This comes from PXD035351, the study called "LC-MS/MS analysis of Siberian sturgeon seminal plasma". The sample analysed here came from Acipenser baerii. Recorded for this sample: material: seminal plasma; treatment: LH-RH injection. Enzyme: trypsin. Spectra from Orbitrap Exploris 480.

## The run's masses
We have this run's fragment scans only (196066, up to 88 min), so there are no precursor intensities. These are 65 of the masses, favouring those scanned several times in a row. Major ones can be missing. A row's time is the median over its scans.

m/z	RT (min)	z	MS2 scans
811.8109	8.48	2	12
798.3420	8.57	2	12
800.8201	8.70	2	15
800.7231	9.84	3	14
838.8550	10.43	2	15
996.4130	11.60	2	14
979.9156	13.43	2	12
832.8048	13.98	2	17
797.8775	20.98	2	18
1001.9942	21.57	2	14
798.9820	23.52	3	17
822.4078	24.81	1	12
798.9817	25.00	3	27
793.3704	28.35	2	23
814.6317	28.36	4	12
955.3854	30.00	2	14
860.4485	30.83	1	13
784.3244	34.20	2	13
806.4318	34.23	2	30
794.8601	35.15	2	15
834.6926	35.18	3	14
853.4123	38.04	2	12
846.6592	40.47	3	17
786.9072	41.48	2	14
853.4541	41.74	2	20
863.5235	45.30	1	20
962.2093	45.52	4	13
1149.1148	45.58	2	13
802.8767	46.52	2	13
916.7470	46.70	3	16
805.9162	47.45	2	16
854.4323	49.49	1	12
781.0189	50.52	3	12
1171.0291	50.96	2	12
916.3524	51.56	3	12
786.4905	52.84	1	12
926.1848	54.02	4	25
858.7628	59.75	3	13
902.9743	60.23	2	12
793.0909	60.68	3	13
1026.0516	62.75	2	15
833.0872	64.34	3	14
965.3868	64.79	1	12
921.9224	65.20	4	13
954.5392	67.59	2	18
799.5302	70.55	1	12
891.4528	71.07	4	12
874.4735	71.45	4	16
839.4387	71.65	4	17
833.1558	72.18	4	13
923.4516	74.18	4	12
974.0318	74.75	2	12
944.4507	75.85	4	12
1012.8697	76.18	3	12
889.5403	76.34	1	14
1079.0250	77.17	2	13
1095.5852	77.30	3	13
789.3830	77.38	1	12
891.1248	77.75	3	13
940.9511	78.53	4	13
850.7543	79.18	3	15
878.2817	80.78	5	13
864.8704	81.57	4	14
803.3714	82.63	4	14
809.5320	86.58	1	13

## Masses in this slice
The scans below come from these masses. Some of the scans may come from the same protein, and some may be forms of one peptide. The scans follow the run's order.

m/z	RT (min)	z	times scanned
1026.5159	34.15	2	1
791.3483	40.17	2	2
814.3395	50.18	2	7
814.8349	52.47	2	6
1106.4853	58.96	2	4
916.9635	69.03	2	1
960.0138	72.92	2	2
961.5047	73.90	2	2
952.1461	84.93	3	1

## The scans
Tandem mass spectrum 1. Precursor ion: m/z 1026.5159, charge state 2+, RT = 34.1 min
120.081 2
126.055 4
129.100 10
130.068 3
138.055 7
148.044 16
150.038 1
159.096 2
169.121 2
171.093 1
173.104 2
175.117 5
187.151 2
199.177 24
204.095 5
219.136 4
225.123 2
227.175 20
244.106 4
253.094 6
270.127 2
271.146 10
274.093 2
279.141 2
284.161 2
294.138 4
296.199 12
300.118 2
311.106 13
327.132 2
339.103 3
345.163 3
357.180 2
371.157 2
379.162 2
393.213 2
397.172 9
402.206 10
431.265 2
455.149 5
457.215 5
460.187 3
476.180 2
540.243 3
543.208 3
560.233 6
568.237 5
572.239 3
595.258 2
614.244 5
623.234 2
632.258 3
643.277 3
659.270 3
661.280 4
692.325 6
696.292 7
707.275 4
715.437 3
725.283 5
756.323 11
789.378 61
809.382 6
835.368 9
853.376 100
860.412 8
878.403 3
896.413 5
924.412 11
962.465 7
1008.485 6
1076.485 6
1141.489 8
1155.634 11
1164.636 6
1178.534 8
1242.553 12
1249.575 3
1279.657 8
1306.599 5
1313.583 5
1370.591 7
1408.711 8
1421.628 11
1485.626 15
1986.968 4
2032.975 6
Match: DHSDIQLSPGSQAGPILTSK picked at isotope +1 [fair]
Source protein: Matrix metalloproteinase-21-like (MMP21, A0AAD8GIY1, Acipenser oxyrinchus), if the peptide is right
Fragment ions:
- y7, 715.437
- y12, 1155.634
- b2, 253.094
- b4, 455.149
- b5, 568.237
- b6, 696.292
- b7, 809.382
- b8, 896.413
- b8-H2O, 878.403
- a5, 540.243

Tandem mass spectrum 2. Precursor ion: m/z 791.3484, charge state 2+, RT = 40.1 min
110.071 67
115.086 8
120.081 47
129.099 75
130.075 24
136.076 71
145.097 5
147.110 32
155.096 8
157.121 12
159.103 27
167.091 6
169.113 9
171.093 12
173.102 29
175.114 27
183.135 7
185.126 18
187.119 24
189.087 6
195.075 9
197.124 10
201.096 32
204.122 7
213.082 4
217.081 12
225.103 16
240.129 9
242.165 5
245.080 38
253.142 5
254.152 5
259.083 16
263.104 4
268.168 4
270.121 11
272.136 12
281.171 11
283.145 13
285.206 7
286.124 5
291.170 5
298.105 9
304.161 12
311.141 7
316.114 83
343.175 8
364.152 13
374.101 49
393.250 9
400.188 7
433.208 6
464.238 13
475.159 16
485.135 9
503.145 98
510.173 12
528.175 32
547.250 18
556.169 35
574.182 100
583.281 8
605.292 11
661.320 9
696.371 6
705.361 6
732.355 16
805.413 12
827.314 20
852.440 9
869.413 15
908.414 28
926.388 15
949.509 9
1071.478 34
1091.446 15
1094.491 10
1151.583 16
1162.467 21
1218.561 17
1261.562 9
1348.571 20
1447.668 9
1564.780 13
Match: AEYFYCTVENASGK [good]
Source protein: Ig-like domain-containing protein (AOXY_G30564, A0AAD8FTN5, Acipenser oxyrinchus)
Fragment ions:
- y3, 291.170
- y6, 605.292
- y8, 805.413
- y9, 908.414
- y10, 1071.478
- y11, 1218.561
- b3, 364.152
- immonium F, 120.081
- immonium Y, 136.076

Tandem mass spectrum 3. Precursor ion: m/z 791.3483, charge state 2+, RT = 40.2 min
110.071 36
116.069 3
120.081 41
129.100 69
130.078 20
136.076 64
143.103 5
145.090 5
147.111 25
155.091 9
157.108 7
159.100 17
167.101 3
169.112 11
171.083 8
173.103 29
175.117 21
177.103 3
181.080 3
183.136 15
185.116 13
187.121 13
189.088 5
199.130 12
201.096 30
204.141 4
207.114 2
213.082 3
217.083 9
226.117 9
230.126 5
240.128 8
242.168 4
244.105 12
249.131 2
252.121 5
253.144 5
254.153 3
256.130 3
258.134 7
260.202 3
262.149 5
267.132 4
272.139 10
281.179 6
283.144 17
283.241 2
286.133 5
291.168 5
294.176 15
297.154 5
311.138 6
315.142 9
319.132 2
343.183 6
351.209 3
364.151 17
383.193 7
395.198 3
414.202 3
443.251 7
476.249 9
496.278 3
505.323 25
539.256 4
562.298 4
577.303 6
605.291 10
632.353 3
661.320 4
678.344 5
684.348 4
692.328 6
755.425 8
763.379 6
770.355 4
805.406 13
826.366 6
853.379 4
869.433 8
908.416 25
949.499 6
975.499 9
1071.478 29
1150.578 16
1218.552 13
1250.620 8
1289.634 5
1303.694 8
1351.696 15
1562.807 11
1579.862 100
Same precursor as scan 2 and at about the same time. Shared peaks include scan 2's b3, y3, y6, y8, y9, y10 and y11.
Match: AEYFYCTVENASGK [firm]
Source protein: Ig-like domain-containing protein (AOXY_G30564, A0AAD8FTN5, Acipenser oxyrinchus)
Fragment ions:
- y1, 147.111
- y3, 291.168
- y5, 476.249
- y6, 605.291
- y8, 805.406
- y9, 908.416
- y10, 1071.478
- y11, 1218.552
- b3, 364.151
- int(VENA), 414.202
- immonium F, 120.081
- immonium Y, 136.076

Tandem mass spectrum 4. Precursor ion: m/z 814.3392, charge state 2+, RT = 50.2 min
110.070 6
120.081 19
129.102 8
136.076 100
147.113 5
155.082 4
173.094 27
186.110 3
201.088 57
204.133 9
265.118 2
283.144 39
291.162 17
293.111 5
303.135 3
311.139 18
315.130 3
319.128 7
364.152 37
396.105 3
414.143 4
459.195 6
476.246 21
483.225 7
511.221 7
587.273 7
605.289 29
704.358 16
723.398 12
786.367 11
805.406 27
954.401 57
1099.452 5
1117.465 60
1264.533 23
Compared with scan 2, this peptide measures about 45.98 Da heavier. Shared peaks include scan 2's b3, y6 and y8. Shifted by that mass: that scan's y9 to 954.401, y10 to 1117.465, y11 to 1264.533.
Match: AEYFYC(mmts)TVENASGK [firm]
Source protein: Ig-like domain-containing protein (AOXY_G30564, A0AAD8FTN5, Acipenser oxyrinchus)
Fragment ions:
- y1, 147.113
- y2, 204.133
- y5, 476.246
- y6, 605.289
- y7, 704.358
- y8, 805.406
- y9, 954.401
- y10, 1117.465
- y11, 1264.533
- b2, 201.088
- b3, 364.152
- b4, 511.221
- y1-H2O, 129.102
- y6-H2O, 587.273
- y10-H2O, 1099.452
- a2, 173.094
- a4, 483.225
- int(EY-CO), 265.118
- int(YF-CO), 283.144
- int(EY), 293.111
- int(YF), 311.139
- int(ENA), 315.130
- immonium F, 120.081
- immonium Y, 136.076

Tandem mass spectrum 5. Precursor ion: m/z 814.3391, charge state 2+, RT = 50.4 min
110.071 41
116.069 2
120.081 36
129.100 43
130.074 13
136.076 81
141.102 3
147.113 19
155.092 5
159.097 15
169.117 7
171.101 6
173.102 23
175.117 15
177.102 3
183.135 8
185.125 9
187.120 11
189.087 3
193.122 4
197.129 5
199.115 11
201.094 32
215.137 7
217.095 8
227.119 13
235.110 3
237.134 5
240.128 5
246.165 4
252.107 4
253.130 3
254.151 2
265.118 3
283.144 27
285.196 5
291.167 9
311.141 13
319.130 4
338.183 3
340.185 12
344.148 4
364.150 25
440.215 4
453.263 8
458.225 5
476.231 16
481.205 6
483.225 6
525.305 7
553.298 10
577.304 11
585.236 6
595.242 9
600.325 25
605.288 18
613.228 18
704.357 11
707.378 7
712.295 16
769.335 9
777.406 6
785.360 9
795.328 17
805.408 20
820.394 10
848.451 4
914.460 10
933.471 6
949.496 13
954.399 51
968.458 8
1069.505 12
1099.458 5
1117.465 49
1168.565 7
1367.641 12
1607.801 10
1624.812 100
Same precursor as scan 4 and at about the same time. Shared peaks include scan 4's b3, y1, y6, y7, y8, y9 and y10.
Match: AEYFYC(mmts)TVENASGK [firm]
Source protein: Ig-like domain-containing protein (AOXY_G30564, A0AAD8FTN5, Acipenser oxyrinchus)
Fragment ions:
- y1, 147.113
- y3, 291.167
- y6, 605.288
- y7, 704.357
- y8, 805.408
- y9, 954.399
- y10, 1117.465
- b3, 364.150
- y10-H2O, 1099.458
- immonium F, 120.081
- immonium Y, 136.076

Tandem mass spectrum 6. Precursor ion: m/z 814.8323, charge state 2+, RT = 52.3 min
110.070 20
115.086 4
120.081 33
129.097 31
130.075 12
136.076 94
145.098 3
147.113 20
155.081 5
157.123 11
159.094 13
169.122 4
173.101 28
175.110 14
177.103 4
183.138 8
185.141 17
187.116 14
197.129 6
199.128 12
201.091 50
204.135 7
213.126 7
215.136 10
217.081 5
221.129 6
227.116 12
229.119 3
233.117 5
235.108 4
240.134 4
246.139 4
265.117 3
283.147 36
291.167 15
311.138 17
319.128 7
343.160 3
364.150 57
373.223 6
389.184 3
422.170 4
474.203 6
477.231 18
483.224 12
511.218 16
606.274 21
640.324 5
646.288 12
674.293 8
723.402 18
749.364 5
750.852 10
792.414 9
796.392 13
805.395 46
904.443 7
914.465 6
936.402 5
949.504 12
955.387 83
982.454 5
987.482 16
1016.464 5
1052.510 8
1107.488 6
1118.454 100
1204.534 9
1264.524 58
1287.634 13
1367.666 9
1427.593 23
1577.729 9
Against scan 4, the neutral mass is about 0.99 Da heavier. Shared peaks include that scan's b3, b4, y1 and y2. Shifted by that mass: scan 4's y5 to 477.231, y6 to 606.274, y9 to 955.387, y10 to 1118.454.
Match: AEYFYC(mmts)TVEN(deam)ASGK [good]
Source protein: Ig-like domain-containing protein (AOXY_G30564, A0AAD8FTN5, Acipenser oxyrinchus)
Fragment ions:
- y1, 147.113
- y2, 204.135
- y3, 291.167
- y5, 477.231
- y6, 606.274
- y9, 955.387
- y10, 1118.454
- b3, 364.150
- b4, 511.218
- b5, 674.293
- a4, 483.224
- a5, 646.288
- int(YFY), 474.203
- immonium F, 120.081
- immonium Y, 136.076

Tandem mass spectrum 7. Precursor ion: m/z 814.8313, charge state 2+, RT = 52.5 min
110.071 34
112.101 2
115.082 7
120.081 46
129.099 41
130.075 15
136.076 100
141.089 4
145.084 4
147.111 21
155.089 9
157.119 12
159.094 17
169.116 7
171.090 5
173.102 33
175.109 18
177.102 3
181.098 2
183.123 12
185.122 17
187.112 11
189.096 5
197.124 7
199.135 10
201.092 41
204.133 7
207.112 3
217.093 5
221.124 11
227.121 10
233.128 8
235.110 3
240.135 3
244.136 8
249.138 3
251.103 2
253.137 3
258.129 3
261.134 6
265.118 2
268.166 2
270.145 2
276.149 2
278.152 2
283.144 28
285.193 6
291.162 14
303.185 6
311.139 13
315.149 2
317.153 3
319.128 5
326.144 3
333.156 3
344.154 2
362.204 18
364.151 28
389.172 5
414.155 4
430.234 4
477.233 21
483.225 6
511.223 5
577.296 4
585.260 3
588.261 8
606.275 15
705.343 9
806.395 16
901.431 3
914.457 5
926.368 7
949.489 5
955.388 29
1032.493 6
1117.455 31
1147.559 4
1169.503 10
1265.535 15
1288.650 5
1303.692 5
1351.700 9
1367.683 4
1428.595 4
Same precursor as scan 6 and at about the same time. Recurring here: scan 6's b3, b4, y1, y2, y3, y5, y6 and y9.
Match: AEYFYC(mmts)TVEN(deam)ASGK [firm]
Source protein: Ig-like domain-containing protein (AOXY_G30564, A0AAD8FTN5, Acipenser oxyrinchus)
Fragment ions:
- y1, 147.111
- y2, 204.133
- y3, 291.162
- y4, 362.204
- y5, 477.233
- y6, 606.275
- y7, 705.343
- y8, 806.395
- y9, 955.388
- y11, 1265.535
- y12, 1428.595
- b3, 364.151
- b4, 511.223
- y6-H2O, 588.261
- a4, 483.225
- immonium F, 120.081
- immonium Y, 136.076

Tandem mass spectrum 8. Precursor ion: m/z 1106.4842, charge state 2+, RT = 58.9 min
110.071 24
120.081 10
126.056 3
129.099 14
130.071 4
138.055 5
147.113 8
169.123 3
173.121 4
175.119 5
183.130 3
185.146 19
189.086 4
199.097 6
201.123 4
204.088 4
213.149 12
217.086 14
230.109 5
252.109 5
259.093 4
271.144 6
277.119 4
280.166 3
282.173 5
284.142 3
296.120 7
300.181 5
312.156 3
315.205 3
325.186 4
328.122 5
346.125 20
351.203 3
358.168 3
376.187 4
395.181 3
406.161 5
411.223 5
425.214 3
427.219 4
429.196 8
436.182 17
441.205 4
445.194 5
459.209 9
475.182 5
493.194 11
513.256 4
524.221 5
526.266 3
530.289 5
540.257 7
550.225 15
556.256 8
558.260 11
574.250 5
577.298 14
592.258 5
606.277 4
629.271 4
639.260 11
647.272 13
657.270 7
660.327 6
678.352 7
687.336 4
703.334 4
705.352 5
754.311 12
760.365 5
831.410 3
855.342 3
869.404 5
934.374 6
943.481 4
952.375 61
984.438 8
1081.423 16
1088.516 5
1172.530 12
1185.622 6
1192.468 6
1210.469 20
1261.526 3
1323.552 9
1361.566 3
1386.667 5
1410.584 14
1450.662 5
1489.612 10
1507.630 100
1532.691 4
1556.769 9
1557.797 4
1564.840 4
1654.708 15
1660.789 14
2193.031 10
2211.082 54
Match: VLSEEFPSLEEPTDDEVC(mmts)K [firm]
Source protein: Vitamin D-binding protein (GC, A0AAD8GLU4, Acipenser oxyrinchus)
Fragment ions:
- y1, 147.113
- y3, 395.181
- y4, 524.221
- y5, 639.260
- y7, 855.342
- y8, 952.375
- y9, 1081.423
- y10, 1210.469
- y11, 1323.552
- y12, 1410.584
- y13, 1507.630
- y13++, 754.311
- y14, 1654.708
- b6, 705.352
- y8-H2O, 934.374
- y10-H2O, 1192.468
- y13-H2O, 1489.612
- b4-H2O, 411.223
- b5-H2O, 540.257
- b6-H2O, 687.336
- int(SEE), 346.125
- int(EEF), 406.161
- int(PSLE), 427.219
- int(LSEE), 459.209
- int(SEEF), 493.194
- immonium F, 120.081

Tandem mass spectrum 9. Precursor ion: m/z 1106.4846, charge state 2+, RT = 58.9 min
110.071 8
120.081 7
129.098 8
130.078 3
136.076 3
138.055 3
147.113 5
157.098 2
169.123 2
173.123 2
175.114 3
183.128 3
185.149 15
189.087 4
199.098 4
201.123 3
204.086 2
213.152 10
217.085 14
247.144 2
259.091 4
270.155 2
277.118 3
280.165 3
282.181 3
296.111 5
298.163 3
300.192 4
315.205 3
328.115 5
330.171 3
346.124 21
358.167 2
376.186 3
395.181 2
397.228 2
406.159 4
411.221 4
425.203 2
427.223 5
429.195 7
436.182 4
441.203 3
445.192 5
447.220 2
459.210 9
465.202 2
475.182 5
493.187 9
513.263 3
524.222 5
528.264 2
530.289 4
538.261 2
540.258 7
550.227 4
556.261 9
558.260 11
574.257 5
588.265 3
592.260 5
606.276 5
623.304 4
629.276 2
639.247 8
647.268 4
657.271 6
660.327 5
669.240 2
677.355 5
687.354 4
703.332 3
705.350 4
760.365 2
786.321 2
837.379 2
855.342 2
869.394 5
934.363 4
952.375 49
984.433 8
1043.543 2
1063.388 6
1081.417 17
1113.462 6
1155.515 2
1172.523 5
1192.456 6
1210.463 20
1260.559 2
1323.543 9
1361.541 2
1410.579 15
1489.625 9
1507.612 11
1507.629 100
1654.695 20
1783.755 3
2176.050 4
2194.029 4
Same precursor as scan 8 and at about the same time. The peaks in common include that scan's y5, y8, y9, y10, y11, y12, y13 and y14.
Match: VLSEEFPSLEEPTDDEVC(mmts)K [firm]
Source protein: Vitamin D-binding protein (GC, A0AAD8GLU4, Acipenser oxyrinchus)
Fragment ions:
- y1, 147.113
- y2, 296.111
- y3, 395.181
- y4, 524.222
- y5, 639.247
- y8, 952.375
- y9, 1081.417
- y10, 1210.463
- y11, 1323.543
- y12, 1410.579
- y13, 1507.629
- y14, 1654.695
- y15, 1783.755
- b3, 300.192
- b6, 705.350
- y8-H2O, 934.363
- y10-H2O, 1192.456
- y13-H2O, 1489.625
- b3-H2O, 282.181
- b4-H2O, 411.221
- a6, 677.355
- int(LS), 201.123
- int(EE), 259.091
- int(EF), 277.118
- int(SEE-H2O), 328.115
- int(SEE), 346.124
- int(EEF), 406.159
- int(LSEE), 459.210
- int(PSLEE), 556.261
- int(PTDDEV), 657.271
- immonium F, 120.081

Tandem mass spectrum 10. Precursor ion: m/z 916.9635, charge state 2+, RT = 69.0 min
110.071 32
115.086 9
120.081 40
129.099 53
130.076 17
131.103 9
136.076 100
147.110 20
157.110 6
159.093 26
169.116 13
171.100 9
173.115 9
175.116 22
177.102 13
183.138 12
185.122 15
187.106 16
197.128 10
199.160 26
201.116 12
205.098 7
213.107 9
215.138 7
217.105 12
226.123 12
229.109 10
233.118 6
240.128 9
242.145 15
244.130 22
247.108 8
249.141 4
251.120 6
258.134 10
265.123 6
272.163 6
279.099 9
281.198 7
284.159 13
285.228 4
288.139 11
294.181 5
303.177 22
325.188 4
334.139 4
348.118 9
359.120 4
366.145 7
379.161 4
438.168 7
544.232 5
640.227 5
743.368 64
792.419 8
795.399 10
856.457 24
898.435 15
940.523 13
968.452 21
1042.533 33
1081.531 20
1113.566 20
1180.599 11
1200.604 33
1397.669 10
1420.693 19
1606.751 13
Match: LLGEGYSAWLPIDDQR [firm]
Source protein: Matrix metalloproteinase-21-like (MMP21, A0AAD8GIY1, Acipenser oxyrinchus)
Fragment ions:
- y1, 175.116
- y2, 303.177
- y6, 743.368
- y7, 856.457
- y8, 1042.533
- y9, 1113.566
- y10, 1200.604
- y12, 1420.693
- y14, 1606.751
- y1-H2O, 157.110
- int(DDQ), 359.120
- int(GYSA), 379.161
- immonium Y, 136.076
- immonium W, 159.093

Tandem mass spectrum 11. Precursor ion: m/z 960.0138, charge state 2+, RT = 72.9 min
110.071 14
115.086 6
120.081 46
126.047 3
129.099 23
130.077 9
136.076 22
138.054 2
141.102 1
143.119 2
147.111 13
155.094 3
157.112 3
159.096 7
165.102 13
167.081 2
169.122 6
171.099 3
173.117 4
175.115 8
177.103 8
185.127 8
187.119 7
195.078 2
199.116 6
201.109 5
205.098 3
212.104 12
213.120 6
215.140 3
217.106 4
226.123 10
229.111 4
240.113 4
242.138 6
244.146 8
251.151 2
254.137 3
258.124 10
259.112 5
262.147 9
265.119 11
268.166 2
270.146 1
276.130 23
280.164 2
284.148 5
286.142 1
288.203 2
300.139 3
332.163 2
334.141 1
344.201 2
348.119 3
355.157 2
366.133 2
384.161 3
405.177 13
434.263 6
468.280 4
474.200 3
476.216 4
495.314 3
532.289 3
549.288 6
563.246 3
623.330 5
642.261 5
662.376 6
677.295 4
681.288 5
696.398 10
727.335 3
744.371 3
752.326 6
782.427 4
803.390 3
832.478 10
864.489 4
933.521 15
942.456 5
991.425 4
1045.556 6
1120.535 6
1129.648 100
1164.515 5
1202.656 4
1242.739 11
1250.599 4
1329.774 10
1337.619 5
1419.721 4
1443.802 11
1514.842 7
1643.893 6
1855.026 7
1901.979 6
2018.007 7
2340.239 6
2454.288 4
Match: FQEANSLPVTGLLDSVTK [firm]
Source protein: Matrix metalloproteinase-21-like (MMP21, A0AAD8GIY1, Acipenser oxyrinchus)
Fragment ions:
- y1, 147.111
- y4, 434.263
- y5, 549.288
- y6, 662.376
- y8, 832.478
- y9, 933.521
- y11, 1129.648
- y12, 1242.739
- y13, 1329.774
- y14, 1443.802
- y15, 1514.842
- y16, 1643.893
- b2, 276.130
- b3, 405.177
- b4, 476.216
- b6, 677.295
- b2-H2O, 258.124
- b2-NH3, 259.112
- int(PVTGL), 468.280
- immonium F, 120.081

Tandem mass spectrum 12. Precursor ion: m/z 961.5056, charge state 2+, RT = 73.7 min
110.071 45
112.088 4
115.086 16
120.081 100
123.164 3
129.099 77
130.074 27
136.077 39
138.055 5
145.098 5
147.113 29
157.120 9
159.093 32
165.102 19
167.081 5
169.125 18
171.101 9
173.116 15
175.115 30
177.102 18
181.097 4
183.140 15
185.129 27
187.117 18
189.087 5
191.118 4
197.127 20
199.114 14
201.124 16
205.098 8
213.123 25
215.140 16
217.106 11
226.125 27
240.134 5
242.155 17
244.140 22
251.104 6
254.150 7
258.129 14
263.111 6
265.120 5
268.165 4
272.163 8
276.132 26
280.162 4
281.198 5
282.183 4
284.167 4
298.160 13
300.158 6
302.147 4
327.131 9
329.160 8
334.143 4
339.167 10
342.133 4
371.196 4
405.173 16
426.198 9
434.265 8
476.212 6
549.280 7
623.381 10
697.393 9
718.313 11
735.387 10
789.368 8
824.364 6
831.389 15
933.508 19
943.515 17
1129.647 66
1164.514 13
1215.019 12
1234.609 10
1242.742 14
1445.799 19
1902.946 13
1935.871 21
Match: FQEAN(deam)SLPVTGLLDSVTK picked at isotope +2 [fair] or FQEANSLPVTGLLDSVTK picked at isotope +3 [speculative]
The 1 Da shift has two readings: isotope or deamidation.
Source protein: Matrix metalloproteinase-21-like (MMP21, A0AAD8GIY1, Acipenser oxyrinchus)
Fragment ions for the leading candidate:
- y1, 147.113
- y4, 434.265
- y5, 549.280
- y9, 933.508
- y11, 1129.647
- y12, 1242.742
- b2, 276.132
- b3, 405.173
- b4, 476.212
- immonium F, 120.081

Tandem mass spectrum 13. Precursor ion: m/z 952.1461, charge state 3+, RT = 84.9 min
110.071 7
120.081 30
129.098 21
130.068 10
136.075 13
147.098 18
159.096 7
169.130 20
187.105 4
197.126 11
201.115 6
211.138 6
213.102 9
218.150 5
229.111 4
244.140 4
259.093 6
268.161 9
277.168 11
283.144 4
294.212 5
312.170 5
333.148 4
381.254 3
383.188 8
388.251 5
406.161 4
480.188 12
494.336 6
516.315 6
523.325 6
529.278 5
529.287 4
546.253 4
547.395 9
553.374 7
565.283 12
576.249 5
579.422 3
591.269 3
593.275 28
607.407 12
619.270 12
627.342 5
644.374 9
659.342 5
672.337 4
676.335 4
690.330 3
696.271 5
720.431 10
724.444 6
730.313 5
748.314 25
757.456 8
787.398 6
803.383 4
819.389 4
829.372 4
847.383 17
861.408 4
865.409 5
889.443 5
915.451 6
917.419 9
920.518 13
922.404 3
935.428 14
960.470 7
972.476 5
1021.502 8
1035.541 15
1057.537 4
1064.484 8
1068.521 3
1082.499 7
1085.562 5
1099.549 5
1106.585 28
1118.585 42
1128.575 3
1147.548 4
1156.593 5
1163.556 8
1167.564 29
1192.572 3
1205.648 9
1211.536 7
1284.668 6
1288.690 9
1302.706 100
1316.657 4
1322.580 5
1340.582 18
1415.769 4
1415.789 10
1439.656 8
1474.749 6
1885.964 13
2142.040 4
Match: FGQM(ox)IPSASFEEVLPVADYLQQGLAK [firm]
Source protein: Vitamin D-binding protein (GC, A0AAD8GLU4, Acipenser oxyrinchus)
Fragment ions:
- y2, 218.150
- y4, 388.251
- y5, 516.315
- y6, 644.374
- y7, 757.456
- y8, 920.518
- y9, 1035.541
- y10, 1106.585
- y11, 1205.648
- y12, 1302.706
- y13, 1415.789
- b4, 480.188
- b5, 593.275
- b6, 690.330
- b9, 935.428
- b10, 1082.499
- b11, 1211.536
- b12, 1340.582
- b13, 1439.656
- y6-NH3, 627.342
- y24-H2O++, 1316.657
- b5-CH4SO, 529.278
- b5-NH3, 576.249
- b9-H2O, 917.419
- b10-H2O, 1064.484
- b11-CH4SO, 1147.548
- b12-H2O, 1322.580
- a5, 565.283
- int(PV), 197.126
- int(EE), 259.093
- int(FEE), 406.161
- int(PVADY), 546.253
- int(PSASFE), 619.270
- int(PVADYL), 659.342
- immonium F, 120.081
- immonium Y, 136.075

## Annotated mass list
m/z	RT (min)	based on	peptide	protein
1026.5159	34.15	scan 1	DHSDIQLSPGSQAGPILTSK picked at isotope +1 (uncertain)	MMP21, if the peptide is right
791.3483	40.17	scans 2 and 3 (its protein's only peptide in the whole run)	AEYFYCTVENASGK	Ig-like domain-containing protein (A0AAD8FTN5) (rests on one peptide)
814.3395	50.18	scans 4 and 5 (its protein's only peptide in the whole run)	AEYFYC(mmts)TVENASGK	Ig-like domain-containing protein (A0AAD8FTN5) (rests on one peptide)
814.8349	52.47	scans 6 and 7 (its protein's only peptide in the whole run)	AEYFYC(mmts)TVEN(deam)ASGK	Ig-like domain-containing protein (A0AAD8FTN5) (rests on one peptide)
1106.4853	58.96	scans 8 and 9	VLSEEFPSLEEPTDDEVC(mmts)K	Vitamin D-binding protein (A0AAD8GLU4)
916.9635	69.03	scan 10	LLGEGYSAWLPIDDQR	MMP21
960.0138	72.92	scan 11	FQEANSLPVTGLLDSVTK	MMP21
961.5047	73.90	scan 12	FQEAN(deam)SLPVTGLLDSVTK picked at isotope +2 (uncertain)	MMP21
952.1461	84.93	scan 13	FGQM(ox)IPSASFEEVLPVADYLQQGLAK	Vitamin D-binding protein (A0AAD8GLU4)

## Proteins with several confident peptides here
- Scans 8, 9 and 13: 2 peptides of Vitamin D-binding protein (GC, A0AAD8GLU4, Acipenser oxyrinchus). These scans cover residues 130-148 and 239-264 of its 483 residues.
- Scans 10, 11 and 12: 2 peptides of Matrix metalloproteinase-21-like (MMP21, A0AAD8GIY1, Acipenser oxyrinchus). These scans cover residues 119-136 and 247-262 of its 644 residues. Scan 1 may belong here too.